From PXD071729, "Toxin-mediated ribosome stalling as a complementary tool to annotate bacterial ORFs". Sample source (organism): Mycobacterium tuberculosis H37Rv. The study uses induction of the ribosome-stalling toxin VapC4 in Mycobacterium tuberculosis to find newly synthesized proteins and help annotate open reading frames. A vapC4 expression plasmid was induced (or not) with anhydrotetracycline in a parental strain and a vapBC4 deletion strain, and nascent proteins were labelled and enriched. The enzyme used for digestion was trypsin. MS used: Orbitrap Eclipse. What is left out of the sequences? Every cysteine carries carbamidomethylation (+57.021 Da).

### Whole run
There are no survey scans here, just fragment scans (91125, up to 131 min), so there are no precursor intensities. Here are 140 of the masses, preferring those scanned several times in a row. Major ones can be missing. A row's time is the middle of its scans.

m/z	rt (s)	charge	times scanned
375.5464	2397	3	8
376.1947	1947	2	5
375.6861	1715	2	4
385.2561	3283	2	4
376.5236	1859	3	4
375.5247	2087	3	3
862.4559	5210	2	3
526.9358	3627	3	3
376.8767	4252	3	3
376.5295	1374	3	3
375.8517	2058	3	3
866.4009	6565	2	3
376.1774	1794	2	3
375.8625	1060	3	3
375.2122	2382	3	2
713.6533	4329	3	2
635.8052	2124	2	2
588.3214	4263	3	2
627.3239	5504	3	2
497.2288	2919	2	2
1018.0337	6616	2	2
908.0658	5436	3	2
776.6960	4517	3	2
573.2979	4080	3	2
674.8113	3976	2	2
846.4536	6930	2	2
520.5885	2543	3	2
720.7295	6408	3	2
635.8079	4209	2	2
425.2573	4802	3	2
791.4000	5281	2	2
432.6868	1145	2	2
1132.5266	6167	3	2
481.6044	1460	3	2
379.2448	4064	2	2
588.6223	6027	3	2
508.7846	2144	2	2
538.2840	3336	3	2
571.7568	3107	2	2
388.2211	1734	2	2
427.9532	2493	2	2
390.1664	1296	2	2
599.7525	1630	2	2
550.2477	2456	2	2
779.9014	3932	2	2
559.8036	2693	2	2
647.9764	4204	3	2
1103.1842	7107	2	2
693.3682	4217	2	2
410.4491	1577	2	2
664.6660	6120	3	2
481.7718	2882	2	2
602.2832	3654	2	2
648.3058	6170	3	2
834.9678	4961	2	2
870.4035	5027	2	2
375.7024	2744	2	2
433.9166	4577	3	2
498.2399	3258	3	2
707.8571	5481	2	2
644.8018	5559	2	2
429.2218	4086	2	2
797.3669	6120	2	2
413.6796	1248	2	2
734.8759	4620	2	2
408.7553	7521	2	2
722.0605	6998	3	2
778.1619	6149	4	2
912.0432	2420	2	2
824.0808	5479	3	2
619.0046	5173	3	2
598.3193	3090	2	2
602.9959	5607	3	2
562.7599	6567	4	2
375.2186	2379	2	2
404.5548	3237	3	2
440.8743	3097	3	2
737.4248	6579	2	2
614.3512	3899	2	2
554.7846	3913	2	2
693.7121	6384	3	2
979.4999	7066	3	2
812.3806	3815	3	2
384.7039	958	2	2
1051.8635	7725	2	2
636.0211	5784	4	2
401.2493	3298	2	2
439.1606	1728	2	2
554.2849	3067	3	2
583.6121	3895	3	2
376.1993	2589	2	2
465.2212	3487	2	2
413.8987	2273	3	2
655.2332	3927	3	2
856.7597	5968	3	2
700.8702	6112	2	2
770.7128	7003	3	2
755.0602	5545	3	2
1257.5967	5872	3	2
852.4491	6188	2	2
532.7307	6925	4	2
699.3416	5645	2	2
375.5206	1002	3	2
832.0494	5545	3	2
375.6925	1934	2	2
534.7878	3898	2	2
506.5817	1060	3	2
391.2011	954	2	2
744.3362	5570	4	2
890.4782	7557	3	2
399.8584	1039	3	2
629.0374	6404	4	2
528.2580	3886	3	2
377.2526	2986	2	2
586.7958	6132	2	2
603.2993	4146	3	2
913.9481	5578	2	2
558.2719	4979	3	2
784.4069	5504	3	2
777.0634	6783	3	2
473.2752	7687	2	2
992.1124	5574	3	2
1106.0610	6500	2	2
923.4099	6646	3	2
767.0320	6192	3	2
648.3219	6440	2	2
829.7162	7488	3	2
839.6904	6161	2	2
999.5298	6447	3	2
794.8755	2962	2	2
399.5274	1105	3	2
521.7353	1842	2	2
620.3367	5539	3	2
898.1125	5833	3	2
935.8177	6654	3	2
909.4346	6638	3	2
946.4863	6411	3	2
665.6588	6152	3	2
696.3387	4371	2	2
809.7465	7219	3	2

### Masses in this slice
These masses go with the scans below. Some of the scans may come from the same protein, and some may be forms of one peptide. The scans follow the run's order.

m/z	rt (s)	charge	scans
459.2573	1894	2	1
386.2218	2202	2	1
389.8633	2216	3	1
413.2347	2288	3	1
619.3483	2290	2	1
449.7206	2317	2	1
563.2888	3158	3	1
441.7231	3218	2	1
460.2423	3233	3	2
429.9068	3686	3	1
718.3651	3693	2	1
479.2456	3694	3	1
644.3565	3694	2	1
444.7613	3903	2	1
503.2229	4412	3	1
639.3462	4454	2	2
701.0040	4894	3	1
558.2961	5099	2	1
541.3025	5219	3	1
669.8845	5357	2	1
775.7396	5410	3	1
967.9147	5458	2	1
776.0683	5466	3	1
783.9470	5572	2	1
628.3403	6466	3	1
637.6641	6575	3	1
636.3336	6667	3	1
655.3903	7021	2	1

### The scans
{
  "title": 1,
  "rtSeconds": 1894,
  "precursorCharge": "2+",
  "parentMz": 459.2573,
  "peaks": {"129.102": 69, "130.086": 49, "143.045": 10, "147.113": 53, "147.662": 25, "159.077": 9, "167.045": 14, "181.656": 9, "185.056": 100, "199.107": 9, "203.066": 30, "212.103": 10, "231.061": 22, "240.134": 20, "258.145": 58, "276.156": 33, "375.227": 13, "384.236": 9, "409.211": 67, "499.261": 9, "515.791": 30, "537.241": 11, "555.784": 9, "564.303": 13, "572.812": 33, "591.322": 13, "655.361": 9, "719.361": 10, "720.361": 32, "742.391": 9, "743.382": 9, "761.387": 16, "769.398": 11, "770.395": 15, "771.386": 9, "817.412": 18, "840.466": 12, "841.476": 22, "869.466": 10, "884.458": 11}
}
Hits: no peptide assigned

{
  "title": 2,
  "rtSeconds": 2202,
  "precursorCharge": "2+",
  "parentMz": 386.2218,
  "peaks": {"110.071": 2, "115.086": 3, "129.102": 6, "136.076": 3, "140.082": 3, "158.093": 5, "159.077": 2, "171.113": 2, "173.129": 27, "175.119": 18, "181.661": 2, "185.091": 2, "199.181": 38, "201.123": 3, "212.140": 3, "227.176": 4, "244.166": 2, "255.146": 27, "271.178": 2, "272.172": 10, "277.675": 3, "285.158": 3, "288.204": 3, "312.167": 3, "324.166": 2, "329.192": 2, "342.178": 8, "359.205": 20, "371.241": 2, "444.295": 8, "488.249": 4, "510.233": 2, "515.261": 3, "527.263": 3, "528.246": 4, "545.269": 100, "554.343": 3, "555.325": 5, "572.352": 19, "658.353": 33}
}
Hits: {"LLGESPR": "99%"}
From: Metal-dependent hydrolase (Rv2777c, O33319)
Ions assigned:
y5 545.27
a2 199.18
y6 658.35
y2-NH3 255.15
y3 359.21
y1 175.12
y2 272.17
y3-NH3 342.18
y1-NH3 158.09
b2 227.18
y5-NH3 528.25
y4 488.25
y5-H2O 527.26
int(LG) 171.11
int(SP) 185.09

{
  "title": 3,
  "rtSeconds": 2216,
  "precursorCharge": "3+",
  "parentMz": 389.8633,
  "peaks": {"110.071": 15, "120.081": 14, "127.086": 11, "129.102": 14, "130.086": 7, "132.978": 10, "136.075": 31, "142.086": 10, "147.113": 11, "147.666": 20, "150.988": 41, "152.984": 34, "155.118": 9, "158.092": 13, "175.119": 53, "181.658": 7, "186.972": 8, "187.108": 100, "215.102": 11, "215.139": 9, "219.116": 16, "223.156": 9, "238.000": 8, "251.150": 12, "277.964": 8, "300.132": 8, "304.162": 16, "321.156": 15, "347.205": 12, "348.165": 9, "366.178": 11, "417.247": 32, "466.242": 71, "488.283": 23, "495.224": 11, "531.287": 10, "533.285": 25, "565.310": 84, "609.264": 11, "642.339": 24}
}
Hits: {"HLDENAALER": "99%"}
From: Bifunctional protein FolD (folD, P9WG81)
Ions assigned:
y1 175.12
y3 417.25
y4 488.28
y2 304.16
Imm-H 110.07
y1-NH3 158.09
b2 251.15
b5 609.26
b4 495.22
b3 366.18
b3-H2O 348.17
a2 223.16

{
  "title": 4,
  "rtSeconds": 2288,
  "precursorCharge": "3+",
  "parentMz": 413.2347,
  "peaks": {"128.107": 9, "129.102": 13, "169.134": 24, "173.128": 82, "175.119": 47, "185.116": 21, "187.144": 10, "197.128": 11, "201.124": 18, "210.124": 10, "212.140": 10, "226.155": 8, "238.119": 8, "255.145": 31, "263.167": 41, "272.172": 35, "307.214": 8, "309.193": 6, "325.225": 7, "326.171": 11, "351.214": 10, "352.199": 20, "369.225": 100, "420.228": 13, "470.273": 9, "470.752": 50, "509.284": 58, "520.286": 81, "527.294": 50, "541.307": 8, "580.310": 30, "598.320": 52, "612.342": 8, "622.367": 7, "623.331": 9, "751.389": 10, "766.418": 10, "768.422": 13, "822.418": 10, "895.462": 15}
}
Hits: {"KPVEGSLGTPPR": "99%"}
From: Uncharacterized protein Rv1488 (Rv1488, P9WPR9)
Ions assigned:
y3 369.23
int(SL-CO) 173.13
y5-H2O 509.28
b6 598.32
y5 527.29
y1 175.12
y2 272.17
y2-NH3 255.15
b6-H2O 580.31
int(PV-CO) 169.13
y3²⁺ 185.12
y3-NH3 352.20
int(SL) 201.12
y9-H2O 895.46
b8 768.42
int(PV) 197.13
int(PVE) 326.17
y3-H2O 351.21
y8-H2O 766.42
y4 470.27
b3-H2O 307.21
b2 226.16
b3 325.23
y6-H2O 622.37

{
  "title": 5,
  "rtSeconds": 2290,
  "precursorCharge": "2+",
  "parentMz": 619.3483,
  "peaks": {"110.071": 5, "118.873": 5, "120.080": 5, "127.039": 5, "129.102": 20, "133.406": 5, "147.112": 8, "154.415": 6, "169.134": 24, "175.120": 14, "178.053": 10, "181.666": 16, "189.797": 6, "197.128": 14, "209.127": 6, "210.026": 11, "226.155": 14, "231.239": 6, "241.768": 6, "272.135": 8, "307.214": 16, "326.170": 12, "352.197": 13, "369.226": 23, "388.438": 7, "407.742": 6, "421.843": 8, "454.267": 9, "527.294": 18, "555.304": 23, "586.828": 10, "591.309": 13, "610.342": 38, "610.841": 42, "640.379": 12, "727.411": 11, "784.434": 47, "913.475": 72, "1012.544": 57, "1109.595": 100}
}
The same neutral mass as scan 4, at another charge and at about the same time. The peaks in common include that scan's b2, y1, y3 and y5.
Hits: {"KPVEGSLGTPPR": "99%"}
From: Uncharacterized protein Rv1488 (Rv1488, P9WPR9)
Ions assigned:
y11 1109.60
y9 913.48
y10 1012.54
y8 784.43
parent-NH3²⁺ 610.84
parent-H2O²⁺ 610.34
int(PV-CO) 169.13
y11²⁺ 555.30
y3 369.23
y5 527.29
b3-H2O 307.21
b2 226.16
int(PV) 197.13
y1 175.12
y3-NH3 352.20
int(PVE) 326.17
y6 640.38
y7 727.41
b4 454.27
b2-NH3 209.13

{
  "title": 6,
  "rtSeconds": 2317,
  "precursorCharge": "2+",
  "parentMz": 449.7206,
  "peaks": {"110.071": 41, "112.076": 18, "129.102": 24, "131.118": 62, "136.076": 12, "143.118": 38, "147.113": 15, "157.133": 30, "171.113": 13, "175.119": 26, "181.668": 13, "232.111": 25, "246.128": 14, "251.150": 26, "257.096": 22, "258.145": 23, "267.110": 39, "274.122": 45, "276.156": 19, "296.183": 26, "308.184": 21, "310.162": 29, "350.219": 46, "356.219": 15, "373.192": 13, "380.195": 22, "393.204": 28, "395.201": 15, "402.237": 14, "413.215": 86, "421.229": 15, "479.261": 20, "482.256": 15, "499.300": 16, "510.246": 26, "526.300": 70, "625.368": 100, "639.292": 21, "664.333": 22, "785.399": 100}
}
Hits: {"AVAFDTM[Oxidation]K": "90%"}
From: Metal-dependent hydrolase (Rv2777c, O33319)
Ions assigned:
a2 143.12
y1-H2O 129.10
y6-CH4SO 664.33
y5-H2O 639.29
y1 147.11
y3 395.20
b2 171.11
Likely interfering peptide: LCVLHEK, charge 2, m/z 449.74; its peaks: b2 274.12, y2 276.16, b3 373.19, y3 413.22, y4 526.30, y5 625.37, y6 785.40

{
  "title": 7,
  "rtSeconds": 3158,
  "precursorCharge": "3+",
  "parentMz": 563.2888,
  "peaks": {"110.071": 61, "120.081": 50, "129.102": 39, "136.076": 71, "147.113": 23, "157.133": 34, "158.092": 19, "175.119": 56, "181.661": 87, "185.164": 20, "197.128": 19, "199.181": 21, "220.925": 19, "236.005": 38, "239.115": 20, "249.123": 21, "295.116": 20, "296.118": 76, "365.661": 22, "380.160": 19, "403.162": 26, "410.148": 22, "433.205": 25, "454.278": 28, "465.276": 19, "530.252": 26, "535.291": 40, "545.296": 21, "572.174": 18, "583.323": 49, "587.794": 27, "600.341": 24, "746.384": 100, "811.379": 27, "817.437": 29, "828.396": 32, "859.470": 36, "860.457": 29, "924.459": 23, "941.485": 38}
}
Hits: {"TPYHETVIYEAHVK isolated at M+1": "90%"}
From: Glycogen operon protein GlgX homolog (glgX, P9WQ25)
Ions assigned:
y6 746.38
Imm-Y 136.08
Imm-H 110.07
y5 583.32
y1-H2O 129.10
b8 941.49
y7 859.47
b7 828.40
y4 454.28
y1 147.11

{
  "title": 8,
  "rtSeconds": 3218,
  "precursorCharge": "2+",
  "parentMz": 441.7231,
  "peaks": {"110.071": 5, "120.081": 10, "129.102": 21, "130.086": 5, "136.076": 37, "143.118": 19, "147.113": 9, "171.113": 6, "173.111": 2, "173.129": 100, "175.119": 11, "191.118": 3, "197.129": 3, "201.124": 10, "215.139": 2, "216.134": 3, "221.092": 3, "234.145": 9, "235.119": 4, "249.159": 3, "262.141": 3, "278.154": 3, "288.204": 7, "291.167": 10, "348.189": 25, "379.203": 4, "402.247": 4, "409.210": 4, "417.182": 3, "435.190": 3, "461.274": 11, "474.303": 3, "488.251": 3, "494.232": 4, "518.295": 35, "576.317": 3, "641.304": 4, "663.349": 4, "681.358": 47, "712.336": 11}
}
Relative to scan 6, this peptide measures about 16.00 Da lighter. Shared peaks include scan 6's b2 and y1. Moved by the same mass: that scan's y3 to 379.20.
Hits: {"AVAFDTMK": "99%"}
From: Metal-dependent hydrolase (Rv2777c, O33319)
Ions assigned:
y1-H2O 129.10
a2 143.12
y6 712.34
Imm-F 120.08
y1 147.11
b2 171.11
y1-NH3 130.09
y5 641.30
y3 379.20
y4 494.23
y2 278.15
Likely interfering peptide: SLYGLGGSK, charge 2, m/z 441.24; its peaks: b2 201.12, y2 234.15, y3 291.17, y4 348.19, y5 461.27, y6 518.30, y7 681.36

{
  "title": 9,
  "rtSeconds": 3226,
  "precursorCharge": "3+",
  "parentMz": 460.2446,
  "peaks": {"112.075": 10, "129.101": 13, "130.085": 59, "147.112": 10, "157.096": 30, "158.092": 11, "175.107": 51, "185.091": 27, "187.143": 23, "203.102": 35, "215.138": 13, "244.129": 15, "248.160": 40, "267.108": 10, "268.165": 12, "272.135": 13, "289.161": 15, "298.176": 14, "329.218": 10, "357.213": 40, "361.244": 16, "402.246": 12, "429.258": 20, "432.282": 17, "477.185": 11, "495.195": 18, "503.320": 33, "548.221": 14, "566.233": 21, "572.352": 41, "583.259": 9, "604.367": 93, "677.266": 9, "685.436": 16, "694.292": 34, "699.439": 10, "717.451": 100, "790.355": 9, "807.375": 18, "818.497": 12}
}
Hits: {"EHNNAQLIGIGGR": "99%"}
From: Ribose-5-phosphate isomerase B (rpiB, P9WKD7)
Ions assigned:
y6 572.35
b6 694.29
b5 566.23
b4 495.20
b7 807.38
y7 685.44
y3 289.16
b5-H2O 548.22
y3-NH3 272.14
y4 402.25
y1-NH3 158.09
b4-H2O 477.19
b2 267.11
b7-NH3 790.36
b6-NH3 677.27

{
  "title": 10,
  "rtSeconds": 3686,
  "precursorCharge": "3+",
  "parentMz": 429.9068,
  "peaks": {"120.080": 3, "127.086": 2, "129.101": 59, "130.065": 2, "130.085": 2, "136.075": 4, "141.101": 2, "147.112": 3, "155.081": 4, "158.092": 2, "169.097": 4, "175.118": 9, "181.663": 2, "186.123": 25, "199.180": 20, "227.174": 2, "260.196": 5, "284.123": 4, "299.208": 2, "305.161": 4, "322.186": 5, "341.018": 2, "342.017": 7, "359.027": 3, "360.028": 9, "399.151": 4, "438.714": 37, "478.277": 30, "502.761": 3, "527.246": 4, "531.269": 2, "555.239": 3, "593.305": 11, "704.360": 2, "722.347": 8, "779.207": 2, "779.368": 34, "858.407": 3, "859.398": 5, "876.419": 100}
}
Hits: {"LLGKPGEDGVFR": "99%"}
From: Uncharacterized protein Rv1488 (Rv1488, P9WPR9)
Ions assigned:
y8 876.42
y8²⁺ 438.71
y7 779.37
y4 478.28
int(GK) 186.12
a2 199.18
y5 593.31
y1 175.12
y6 722.35
y8-NH3 859.40
y2 322.19
int(PGE) 284.12
int(PG) 155.08
y2-NH3 305.16
int(PGED) 399.15
Imm-F 120.08
y8-H2O 858.41
y9²⁺ 502.76
int(PGEDGV) 555.24
b2 227.17
int(PG-CO) 127.09
y10²⁺ 531.27
y1-NH3 158.09
int(LGK) 299.21

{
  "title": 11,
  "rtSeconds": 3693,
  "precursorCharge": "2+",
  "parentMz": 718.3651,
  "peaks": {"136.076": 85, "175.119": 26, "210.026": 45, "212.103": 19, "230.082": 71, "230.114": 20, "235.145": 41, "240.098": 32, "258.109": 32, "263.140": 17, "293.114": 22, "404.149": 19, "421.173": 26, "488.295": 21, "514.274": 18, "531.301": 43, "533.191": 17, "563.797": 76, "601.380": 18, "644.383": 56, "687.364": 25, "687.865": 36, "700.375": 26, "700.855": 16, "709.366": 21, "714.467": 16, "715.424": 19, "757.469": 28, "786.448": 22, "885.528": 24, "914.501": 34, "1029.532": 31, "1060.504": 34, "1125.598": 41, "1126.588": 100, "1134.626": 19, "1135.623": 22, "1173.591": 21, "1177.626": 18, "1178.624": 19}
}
Hits: {"VYLGADHAGYELK": "60%"}
From: Ribose-5-phosphate isomerase B (rpiB, P9WKD7), if the peptide is right
Ions assigned:
Imm-Y 136.08
a2 235.15
y10 1060.50
parent-H2O²⁺ 709.37
y11 1173.59
b2 263.14

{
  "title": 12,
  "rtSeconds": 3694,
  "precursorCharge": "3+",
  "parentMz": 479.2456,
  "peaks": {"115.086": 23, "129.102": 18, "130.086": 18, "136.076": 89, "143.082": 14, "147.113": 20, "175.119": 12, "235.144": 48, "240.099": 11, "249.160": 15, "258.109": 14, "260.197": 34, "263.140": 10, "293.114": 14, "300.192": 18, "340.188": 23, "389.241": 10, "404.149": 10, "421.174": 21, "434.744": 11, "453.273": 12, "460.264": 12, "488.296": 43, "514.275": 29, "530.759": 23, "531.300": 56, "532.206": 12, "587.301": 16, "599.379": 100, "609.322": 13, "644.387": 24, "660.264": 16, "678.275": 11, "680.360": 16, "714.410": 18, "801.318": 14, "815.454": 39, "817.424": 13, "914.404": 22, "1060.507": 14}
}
Hits: {"VYLGADHAGYELK": "99%"}
From: Ribose-5-phosphate isomerase B (rpiB, P9WKD7)
Ions assigned:
Imm-Y 136.08
a2 235.14
y2 260.20
y10²⁺ 530.76
int(AGYE) 421.17
y1 147.11
y1-H2O 129.10
y1-NH3 130.09
y11²⁺ 587.30
y6 680.36
y10 1060.51
y5 609.32
y7 817.42
y3 389.24
b2 263.14

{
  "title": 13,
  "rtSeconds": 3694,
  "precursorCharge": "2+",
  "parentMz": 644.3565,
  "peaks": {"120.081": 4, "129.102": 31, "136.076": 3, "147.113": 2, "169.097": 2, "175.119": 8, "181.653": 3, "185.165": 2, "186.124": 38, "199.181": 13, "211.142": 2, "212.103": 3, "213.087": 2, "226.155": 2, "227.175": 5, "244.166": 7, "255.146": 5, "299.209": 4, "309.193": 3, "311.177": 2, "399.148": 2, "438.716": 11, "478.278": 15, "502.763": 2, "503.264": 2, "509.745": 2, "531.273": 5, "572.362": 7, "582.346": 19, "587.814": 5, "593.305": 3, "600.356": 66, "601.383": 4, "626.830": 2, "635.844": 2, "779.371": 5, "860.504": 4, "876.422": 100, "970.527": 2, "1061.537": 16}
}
The same neutral mass as scan 10, at another charge and at about the same time. Shared peaks include scan 10's y1, y4, y5, y7, y8, y8²⁺, y9²⁺ and y10²⁺.
Hits: {"LLGKPGEDGVFR": "99%"}
From: Uncharacterized protein Rv1488 (Rv1488, P9WPR9)
Ions assigned:
y8 876.42
int(GK) 186.12
y10 1061.54
y4 478.28
a2 199.18
y8²⁺ 438.72
y1 175.12
y7 779.37
b2 227.18
y11²⁺ 587.81
y10²⁺ 531.27
Imm-F 120.08
int(LGK) 299.21
y5 593.31
parent-NH3²⁺ 635.84
int(PGED) 399.15
int(KP) 226.16
y9²⁺ 502.76

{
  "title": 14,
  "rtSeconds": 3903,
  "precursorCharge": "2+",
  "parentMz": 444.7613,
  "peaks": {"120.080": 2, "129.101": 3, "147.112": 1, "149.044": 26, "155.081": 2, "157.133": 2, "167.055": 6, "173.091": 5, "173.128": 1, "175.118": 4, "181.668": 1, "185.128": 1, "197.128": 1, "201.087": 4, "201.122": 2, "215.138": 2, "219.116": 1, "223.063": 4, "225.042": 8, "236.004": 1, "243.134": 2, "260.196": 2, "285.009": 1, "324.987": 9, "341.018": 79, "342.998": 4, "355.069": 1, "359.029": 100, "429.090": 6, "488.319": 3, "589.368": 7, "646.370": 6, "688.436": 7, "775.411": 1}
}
Hits: {"AEVTSLLR": "90%"}
From: Probable cell division protein WhiA (whiA, P9WF45)
Ions assigned:
y6 688.44
y5 589.37
a2 173.09
y1 175.12
b2 201.09
y4 488.32

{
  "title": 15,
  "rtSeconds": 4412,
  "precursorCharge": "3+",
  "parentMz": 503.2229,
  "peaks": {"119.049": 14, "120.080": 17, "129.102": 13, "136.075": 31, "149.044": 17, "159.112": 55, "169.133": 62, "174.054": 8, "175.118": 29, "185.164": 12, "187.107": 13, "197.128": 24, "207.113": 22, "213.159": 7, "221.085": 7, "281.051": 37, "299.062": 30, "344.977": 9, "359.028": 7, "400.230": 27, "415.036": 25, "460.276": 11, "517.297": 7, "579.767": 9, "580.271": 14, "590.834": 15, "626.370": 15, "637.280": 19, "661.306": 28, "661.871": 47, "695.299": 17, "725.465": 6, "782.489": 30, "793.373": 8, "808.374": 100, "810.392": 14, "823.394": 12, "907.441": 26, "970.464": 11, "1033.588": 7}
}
Hits: {"AYDGMFKDEFER": "99%"}
From: Isocitrate dehydrogenase [NADP] 1 (icd-1, P9WKL1)
Ions assigned:
Imm-Y 136.08
y1 175.12
a2 207.11
y10²⁺ 637.28
y5 695.30
Imm-F 120.08
y4 580.27
y6 823.39
y7 970.46
y9²⁺ 579.77
Likely interfering peptide: SVAAFGGHGVLIPQR, charge 3, m/z 503.62; its peaks: b2 187.11, y3 400.23, y6 725.47, y7 782.49, y10 1033.59

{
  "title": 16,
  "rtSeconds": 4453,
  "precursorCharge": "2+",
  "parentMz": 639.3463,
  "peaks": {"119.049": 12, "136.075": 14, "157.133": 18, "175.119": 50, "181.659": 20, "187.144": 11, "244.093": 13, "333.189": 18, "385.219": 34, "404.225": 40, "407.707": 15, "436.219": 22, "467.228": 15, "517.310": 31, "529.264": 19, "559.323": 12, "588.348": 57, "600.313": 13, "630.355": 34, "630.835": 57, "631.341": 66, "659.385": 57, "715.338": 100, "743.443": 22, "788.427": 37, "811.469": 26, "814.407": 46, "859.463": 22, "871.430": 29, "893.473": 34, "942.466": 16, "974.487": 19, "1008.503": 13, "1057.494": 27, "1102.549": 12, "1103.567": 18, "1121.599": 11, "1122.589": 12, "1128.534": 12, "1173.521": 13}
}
Hits: {"RIDILAEYER": "99%"}
From: Ribose-5-phosphate isomerase B (rpiB, P9WKD7)
Ions assigned:
parent-NH3²⁺ M+1 631.34
parent-NH3²⁺ 630.84
y1 175.12
b3 385.22
y7 893.47
b7 811.47
b9 1103.57
y3 467.23
Imm-Y 136.08
y8 1008.50
y9 1121.60
Likely interfering peptide: RTEAAADVGADAEAAIAASR, charge 3, m/z 639.32; its peaks: y3 333.19, y4 404.23, y5 517.31, y6 588.35, b6 600.31, y7 659.39, b7 715.34, y8 788.43, b8 814.41, y9 859.46, b9 871.43, b10 942.47, y10 974.49, b11 1057.49, y12 1102.55, b12 1128.53

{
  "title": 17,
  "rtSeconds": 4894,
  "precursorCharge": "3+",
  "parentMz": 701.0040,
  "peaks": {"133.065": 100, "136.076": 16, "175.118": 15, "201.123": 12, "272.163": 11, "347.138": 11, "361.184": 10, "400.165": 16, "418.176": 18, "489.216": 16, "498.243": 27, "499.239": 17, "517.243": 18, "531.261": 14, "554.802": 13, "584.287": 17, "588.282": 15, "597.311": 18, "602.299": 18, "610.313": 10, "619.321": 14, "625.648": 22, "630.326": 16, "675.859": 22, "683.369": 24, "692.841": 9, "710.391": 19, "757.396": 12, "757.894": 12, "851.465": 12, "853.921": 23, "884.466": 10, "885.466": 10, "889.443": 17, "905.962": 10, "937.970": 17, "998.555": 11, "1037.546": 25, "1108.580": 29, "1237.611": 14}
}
Hits: {"GDTENAYLEAGGNVLVHADR": "99%"}
From: Probable PhiRv1 phage protein (Rv1579c, O06611)
Ions assigned:
y11 1108.58
y4 498.24
y10 1037.55
y13²⁺ 675.86
y6 710.39
y5 597.31
Imm-Y 136.08
y1 175.12
y12²⁺ 619.32
y12 1237.61
y11²⁺ 554.80
y14²⁺ M+1 757.89
y14²⁺ 757.40
y12-H2O²⁺ 610.31
y3 361.18

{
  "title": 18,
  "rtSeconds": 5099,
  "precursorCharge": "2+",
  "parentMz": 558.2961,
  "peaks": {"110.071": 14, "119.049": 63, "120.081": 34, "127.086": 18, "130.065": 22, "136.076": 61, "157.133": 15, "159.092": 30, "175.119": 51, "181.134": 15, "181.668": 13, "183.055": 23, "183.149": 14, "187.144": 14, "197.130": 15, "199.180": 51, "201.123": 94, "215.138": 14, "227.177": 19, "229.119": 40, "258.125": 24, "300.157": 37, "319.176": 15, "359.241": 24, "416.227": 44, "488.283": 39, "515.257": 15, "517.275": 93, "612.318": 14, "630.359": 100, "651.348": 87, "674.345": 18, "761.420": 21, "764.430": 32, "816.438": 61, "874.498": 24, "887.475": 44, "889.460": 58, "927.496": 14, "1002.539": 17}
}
Hits: {"DIAWLTPSGR": "99%"}
From: Glycogen operon protein GlgX homolog (glgX, P9WQ25)
Ions assigned:
y6 630.36
a2 201.12
y5 517.28
y7 816.44
y1 175.12
y8 887.48
y4 416.23
b2 229.12
b3 300.16
Imm-W 159.09
int(AW) 258.13
int(LT-H2O) 197.13
y3 319.18
int(LT) 215.14
int(LT-CO) 187.14

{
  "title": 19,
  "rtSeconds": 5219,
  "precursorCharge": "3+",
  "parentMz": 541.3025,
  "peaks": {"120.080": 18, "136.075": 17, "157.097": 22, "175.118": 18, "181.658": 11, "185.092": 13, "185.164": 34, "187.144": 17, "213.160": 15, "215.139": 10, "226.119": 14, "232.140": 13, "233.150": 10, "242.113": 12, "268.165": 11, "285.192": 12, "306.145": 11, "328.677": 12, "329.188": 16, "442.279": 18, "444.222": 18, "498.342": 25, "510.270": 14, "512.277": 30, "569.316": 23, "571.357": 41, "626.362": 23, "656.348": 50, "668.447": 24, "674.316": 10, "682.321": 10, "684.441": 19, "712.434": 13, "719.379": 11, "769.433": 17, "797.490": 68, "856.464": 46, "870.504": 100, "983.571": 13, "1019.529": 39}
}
Hits: no reliable match

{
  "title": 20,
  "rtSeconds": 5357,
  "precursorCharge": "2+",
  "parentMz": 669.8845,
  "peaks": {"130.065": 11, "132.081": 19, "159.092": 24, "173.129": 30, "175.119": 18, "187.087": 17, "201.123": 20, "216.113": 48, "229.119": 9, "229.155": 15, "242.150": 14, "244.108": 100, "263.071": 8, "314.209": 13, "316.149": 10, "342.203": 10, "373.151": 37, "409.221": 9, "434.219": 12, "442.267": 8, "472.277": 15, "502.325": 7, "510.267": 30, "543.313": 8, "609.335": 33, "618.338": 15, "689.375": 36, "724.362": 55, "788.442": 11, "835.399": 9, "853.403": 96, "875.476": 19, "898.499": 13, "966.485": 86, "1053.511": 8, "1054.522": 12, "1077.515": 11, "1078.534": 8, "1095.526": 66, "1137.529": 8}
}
Hits: {"IDLVNQLAPEVK": "90%"}
From: DNA replication and repair protein RecF (recF, P9WHI9)
Ions assigned:
a2 201.12
y2-NH3 229.16
y4 472.28
y8 898.50
a3 314.21
b3 342.20
b2 229.12
y5 543.31
Likely interfering peptide: GWEIEDVTAYR, charge 2, m/z 669.82; its peaks: y1 175.12, b2 244.11, b3 373.15, y3 409.22, y4 510.27, y5 609.34, y6 724.36, y7 853.40, y8 966.49, y9 1095.53

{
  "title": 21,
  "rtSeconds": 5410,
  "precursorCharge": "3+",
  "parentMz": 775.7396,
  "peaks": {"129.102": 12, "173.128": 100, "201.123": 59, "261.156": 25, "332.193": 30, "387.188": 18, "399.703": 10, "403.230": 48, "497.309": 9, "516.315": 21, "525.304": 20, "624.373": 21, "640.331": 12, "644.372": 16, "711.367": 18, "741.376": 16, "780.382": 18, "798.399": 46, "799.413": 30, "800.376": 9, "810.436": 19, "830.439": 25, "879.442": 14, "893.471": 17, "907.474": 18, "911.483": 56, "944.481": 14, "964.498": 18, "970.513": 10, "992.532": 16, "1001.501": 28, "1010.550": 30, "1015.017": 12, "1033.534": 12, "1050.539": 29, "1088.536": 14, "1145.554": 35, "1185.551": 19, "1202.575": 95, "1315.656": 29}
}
Hits: {"TVADPGSLGIVLGGSGNGEQIAANK": "99%"}
From: Ribose-5-phosphate isomerase B (rpiB, P9WKD7)
Ions assigned:
a2 173.13
y13 1202.58
b2 201.12
b10 911.48
y4 403.23
b9 798.40
y12 1145.55
y3 332.19
b11 1010.55
y14 1315.66
y10 1001.50
y8 830.44
y2 261.16
y5 516.32
int(PGSLGI) 525.30
y13-NH3 1185.55
b4 387.19
b9-H2O 780.38
b10-H2O 893.47
b11-H2O 992.53
b8 741.38
y6 644.37
y11 1088.54
y9 944.48
y1-H2O 129.10

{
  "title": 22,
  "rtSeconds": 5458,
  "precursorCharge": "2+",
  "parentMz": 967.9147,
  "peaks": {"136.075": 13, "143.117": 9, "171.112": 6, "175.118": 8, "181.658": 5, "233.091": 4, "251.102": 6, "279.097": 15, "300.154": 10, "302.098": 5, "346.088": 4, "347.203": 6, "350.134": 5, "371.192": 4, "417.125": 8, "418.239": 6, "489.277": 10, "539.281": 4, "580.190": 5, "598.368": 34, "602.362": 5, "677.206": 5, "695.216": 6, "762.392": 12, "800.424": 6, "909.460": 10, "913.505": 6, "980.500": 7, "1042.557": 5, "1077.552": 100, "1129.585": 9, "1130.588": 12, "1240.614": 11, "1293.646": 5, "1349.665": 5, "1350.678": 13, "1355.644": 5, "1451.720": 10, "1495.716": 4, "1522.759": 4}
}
Hits: {"YDADDDYPAFCIAAATR": "99%"}
From: Ribose-5-phosphate isomerase B (rpiB, P9WKD7)
Ions assigned:
y10 1077.55
b2 279.10
Imm-Y 136.08
y7 762.39
y11 1240.61
y5 489.28
y8 909.46
int(DADD) 417.13
y1 175.12
y9 980.50
y4 418.24
y3 347.20
a2 251.10
b6 695.22
b5 580.19
b6-H2O 677.21
b3 350.13
int(DAD) 302.10
y6 602.36
y12 1355.64
int(DDD) 346.09
y10²⁺ 539.28
Likely interfering peptide: GIELATGYSELSDPVVQR, charge 2, m/z 967.50; its peaks: b2 171.11, b3 300.15, y5 598.37, y7 800.42, y8 913.51, y9 1042.56, y10 1129.59, y12 1349.67

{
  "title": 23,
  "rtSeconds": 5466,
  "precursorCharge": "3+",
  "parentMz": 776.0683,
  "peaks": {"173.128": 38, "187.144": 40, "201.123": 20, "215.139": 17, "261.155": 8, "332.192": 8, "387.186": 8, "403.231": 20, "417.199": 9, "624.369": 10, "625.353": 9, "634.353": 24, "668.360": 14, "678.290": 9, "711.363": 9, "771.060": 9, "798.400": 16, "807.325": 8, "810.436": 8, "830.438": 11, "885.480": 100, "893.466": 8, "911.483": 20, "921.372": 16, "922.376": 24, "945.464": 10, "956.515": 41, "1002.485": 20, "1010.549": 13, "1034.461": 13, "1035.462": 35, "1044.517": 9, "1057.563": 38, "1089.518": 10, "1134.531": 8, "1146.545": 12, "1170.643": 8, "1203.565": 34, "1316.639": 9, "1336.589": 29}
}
Relative to scan 21, this peptide measures about 0.99 Da heavier. The peaks in common include scan 21's b4, b9, b10, b11, y2, y3, y4 and y8. Moved by the same mass: scan 21's y9 to 945.46, y10 to 1002.49, y11 to 1089.52, y12 to 1146.55, y13 to 1203.57.
Hits: {"TVADPGSLGIVLGGSGN[Deamidated]GEQIAANK": "98%"}
From: Ribose-5-phosphate isomerase B (rpiB, P9WKD7)
Ions assigned:
a2 173.13
y13 1203.57
b2 201.12
y4 403.23
b10 911.48
y10 1002.49
b9 798.40
b11 1010.55
y12 1146.55
y8 830.44
y11 1089.52
y9 945.46
y14 1316.64
y3 332.19
y19²⁺ 893.47
b4 387.19
y2 261.16

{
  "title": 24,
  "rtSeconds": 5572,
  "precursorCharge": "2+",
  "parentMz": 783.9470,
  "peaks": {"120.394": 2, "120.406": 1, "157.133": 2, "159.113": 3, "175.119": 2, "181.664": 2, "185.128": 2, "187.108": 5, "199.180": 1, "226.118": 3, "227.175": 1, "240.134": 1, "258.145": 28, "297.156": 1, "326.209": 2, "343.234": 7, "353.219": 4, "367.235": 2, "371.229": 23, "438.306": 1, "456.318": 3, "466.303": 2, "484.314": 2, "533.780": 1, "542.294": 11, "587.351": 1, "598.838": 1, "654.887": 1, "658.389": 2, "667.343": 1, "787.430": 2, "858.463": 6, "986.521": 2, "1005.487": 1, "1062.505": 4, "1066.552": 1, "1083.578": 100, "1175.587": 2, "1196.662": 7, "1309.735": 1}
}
Hits: {"SVALIPQAEAAVIER": "99%"}
From: Uncharacterized protein Rv1488 (Rv1488, P9WPR9)
Ions assigned:
y10 1083.58
b3 258.15
b4 371.23
y10²⁺ 542.29
a4 343.23
y11 1196.66
y8 858.46
b2 187.11
b4-H2O 353.22
a2 159.11
a5 456.32
int(PQ) 226.12
y7 787.43
y9 986.52
b5 484.31
y6 658.39
b5-H2O 466.30
int(AL) 185.13
y1 175.12
int(AL-CO) 157.13
y10-NH3²⁺ 533.78
y5 587.35
y10-NH3 1066.55
y11²⁺ 598.84
b3-H2O 240.13
int(LI) 227.18
int(LI-CO) 199.18
int(PQA) 297.16

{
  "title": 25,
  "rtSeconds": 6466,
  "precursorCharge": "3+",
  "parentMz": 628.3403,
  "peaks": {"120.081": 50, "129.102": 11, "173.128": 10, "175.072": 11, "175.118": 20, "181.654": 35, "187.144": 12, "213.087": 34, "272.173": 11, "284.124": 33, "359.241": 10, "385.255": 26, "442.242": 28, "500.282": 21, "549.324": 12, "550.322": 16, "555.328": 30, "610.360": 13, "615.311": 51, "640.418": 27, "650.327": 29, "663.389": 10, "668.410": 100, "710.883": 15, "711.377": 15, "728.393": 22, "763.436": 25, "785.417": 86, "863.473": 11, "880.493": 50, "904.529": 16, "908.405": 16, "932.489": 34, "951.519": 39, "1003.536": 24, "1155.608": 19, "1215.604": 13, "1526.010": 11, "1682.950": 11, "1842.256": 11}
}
Hits: {"RLGDLLPDAFGLDDLPR": "99%"}
From: Cytidine deaminase (cdd, P9WPH3)
Ions assigned:
b6 668.41
y7 785.42
y5 615.31
Imm-F 120.08
b8 880.49
b9 951.52
y8 932.49
int(PD) 213.09
int(PDA) 284.12
b5 555.33
b4 442.24
a6 640.42
y3 385.26
y9 1003.54
y6 728.39
y4 500.28
y1 175.12
b11 1155.61
y6-NH3 711.38
y11 1215.60
b8-NH3 863.47
y2 272.17

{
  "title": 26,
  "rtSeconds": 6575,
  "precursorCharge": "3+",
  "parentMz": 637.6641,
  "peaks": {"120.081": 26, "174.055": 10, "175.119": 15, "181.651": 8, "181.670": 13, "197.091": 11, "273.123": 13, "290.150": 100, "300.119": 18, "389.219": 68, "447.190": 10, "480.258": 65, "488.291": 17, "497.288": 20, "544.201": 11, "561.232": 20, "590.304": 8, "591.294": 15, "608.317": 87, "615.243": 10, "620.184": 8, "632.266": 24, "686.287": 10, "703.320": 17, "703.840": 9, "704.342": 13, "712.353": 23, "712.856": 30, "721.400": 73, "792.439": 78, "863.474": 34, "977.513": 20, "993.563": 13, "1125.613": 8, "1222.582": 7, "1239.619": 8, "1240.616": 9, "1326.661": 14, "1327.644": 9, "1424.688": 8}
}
Hits: {"VW[Trp->Kynurenin]VVPSDFNAALQGFTR": "85%"}
From: Uncharacterized protein Rv1488 (Rv1488, P9WPR9)
Ions assigned:
b2 290.15
y5 608.32
y7 792.44
y6 721.40
b3 389.22
y4 480.26
y8 863.47
y13²⁺ M+1 712.86
Imm-F 120.08
int(PSDFNA) 632.27
y13²⁺ 712.35
y9 977.51
int(PSDFN) 561.23
int(PSD) 300.12
b4 488.29
y5-NH3 591.29
y1 175.12
y13-NH3²⁺ M+1 704.34
int(PSDF) 447.19
y11 M+1 1240.62
y13-NH3²⁺ 703.84
y11 1239.62
y5-H2O 590.30
y11-NH3 1222.58

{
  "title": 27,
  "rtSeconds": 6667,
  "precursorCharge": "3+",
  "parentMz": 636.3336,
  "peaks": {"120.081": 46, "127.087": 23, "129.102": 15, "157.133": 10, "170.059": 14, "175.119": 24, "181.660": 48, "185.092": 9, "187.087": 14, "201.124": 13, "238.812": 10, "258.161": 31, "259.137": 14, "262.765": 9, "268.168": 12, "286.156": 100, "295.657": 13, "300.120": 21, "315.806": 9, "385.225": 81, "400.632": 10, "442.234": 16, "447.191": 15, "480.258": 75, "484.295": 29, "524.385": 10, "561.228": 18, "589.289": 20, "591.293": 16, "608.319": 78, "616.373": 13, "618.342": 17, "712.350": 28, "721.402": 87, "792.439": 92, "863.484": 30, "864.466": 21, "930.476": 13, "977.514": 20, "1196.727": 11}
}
Relative to scan 26, this peptide measures about 3.99 Da lighter. Shared peaks include scan 26's y1, y4, y5, y6, y7, y8, y9 and y13²⁺. Moved by the same mass: scan 26's b2 to 286.16, b3 to 385.23, b4 to 484.30.
Hits: {"VWVVPSDFNAALQGFTR": "99%"}
From: Uncharacterized protein Rv1488 (Rv1488, P9WPR9)
Ions assigned:
b2 286.16
y7 792.44
y6 721.40
b3 385.23
y5 608.32
y4 480.26
Imm-F 120.08
a2 258.16
y8 863.48
b4 484.30
y13²⁺ 712.35
y1 175.12
int(PSD) 300.12
y9 977.51
int(PSDFN) 561.23
y5-NH3 591.29
int(PSDF) 447.19
y2-NH3 259.14
y5-H2O²⁺ 295.66
b8 930.48
int(PS) 185.09

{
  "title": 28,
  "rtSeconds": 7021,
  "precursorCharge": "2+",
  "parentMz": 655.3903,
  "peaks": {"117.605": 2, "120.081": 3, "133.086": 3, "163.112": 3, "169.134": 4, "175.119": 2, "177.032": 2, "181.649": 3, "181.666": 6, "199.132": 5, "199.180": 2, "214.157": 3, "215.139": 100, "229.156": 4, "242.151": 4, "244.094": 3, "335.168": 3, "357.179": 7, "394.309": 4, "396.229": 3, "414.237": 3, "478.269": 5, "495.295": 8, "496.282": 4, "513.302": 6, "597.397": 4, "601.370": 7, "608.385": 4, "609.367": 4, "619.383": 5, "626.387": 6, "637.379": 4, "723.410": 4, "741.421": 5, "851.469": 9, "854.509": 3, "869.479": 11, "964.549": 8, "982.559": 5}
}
Hits: {"QLATVIDQLLPV": "99%"}
From: VWA domain-containing protein (Rv2425c, P71923)
Ions assigned:
y2 215.14
b8 869.48
b8-H2O 851.47
b9-H2O 964.55
b5-H2O 495.30
int(IDQ) 357.18
b6 626.39
b5 513.30
b9 982.56
b7 741.42
b2 242.15
b5-NH3 496.28
b6-H2O 608.39
b7-H2O 723.41
b6-NH3 609.37
int(DQ) 244.09
b4 414.24
b4-H2O 396.23
a2 214.16

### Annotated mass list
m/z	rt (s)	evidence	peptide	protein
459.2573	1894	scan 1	unassigned	-
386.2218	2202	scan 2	LLGESPR	Metal-dependent hydrolase (O33319)
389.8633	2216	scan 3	HLDENAALER	folD
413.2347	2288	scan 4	KPVEGSLGTPPR	Rv1488
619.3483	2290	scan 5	KPVEGSLGTPPR	Rv1488
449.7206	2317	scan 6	AVAFDTM[Oxidation]K	Metal-dependent hydrolase (O33319)
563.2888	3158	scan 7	TPYHETVIYEAHVK isolated at M+1	glgX
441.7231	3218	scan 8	AVAFDTMK	Metal-dependent hydrolase (O33319)
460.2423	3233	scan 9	EHNNAQLIGIGGR	rpiB
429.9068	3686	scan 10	LLGKPGEDGVFR	Rv1488
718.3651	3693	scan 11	VYLGADHAGYELK (uncertain)	rpiB, if the peptide is right
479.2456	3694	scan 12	VYLGADHAGYELK	rpiB
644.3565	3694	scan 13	LLGKPGEDGVFR	Rv1488
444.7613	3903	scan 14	AEVTSLLR	whiA
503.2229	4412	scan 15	AYDGMFKDEFER	icd-1
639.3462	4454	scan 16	RIDILAEYER	rpiB
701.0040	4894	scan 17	GDTENAYLEAGGNVLVHADR	Probable PhiRv1 phage protein (O06611)
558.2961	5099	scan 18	DIAWLTPSGR	glgX
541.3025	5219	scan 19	unassigned	-
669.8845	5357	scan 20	IDLVNQLAPEVK	recF
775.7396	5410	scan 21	TVADPGSLGIVLGGSGNGEQIAANK	rpiB
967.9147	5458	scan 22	YDADDDYPAFCIAAATR	rpiB
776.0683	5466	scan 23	TVADPGSLGIVLGGSGN[Deamidated]GEQIAANK	rpiB
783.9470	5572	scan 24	SVALIPQAEAAVIER	Rv1488
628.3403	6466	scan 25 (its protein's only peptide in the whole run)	RLGDLLPDAFGLDDLPR	cdd (rests on one peptide)
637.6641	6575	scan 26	VW[Trp->Kynurenin]VVPSDFNAALQGFTR	Rv1488
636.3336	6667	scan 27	VWVVPSDFNAALQGFTR	Rv1488
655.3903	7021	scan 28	QLATVIDQLLPV	VWA domain-containing protein (P71923)

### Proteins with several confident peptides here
- Scans 2, 6 and 8: 2 peptides of Metal-dependent hydrolase (Rv2777c, O33319). These scans cover residues 180-186 and 248-255 of its 356 residues.
- Scans 4, 5, 10, 13, 24, 26 and 27: 4 peptides of Uncharacterized protein Rv1488 (Rv1488, P9WPR9). These scans cover residues 25-39, 293-321 and 367-378 of its 381 residues.
- Scans 7 and 18: 2 peptides of Glycogen operon protein GlgX homolog (glgX, P9WQ25). These scans cover residues 168-181 and 612-621 of its 721 residues.
- Scans 9, 12, 16, 21, 22 and 23: 5 peptides of Ribose-5-phosphate isomerase B (rpiB, P9WKD7). These scans cover residues 6-18, 40-81, 101-113 and 141-150 of its 162 residues. Scan 11 may belong here too.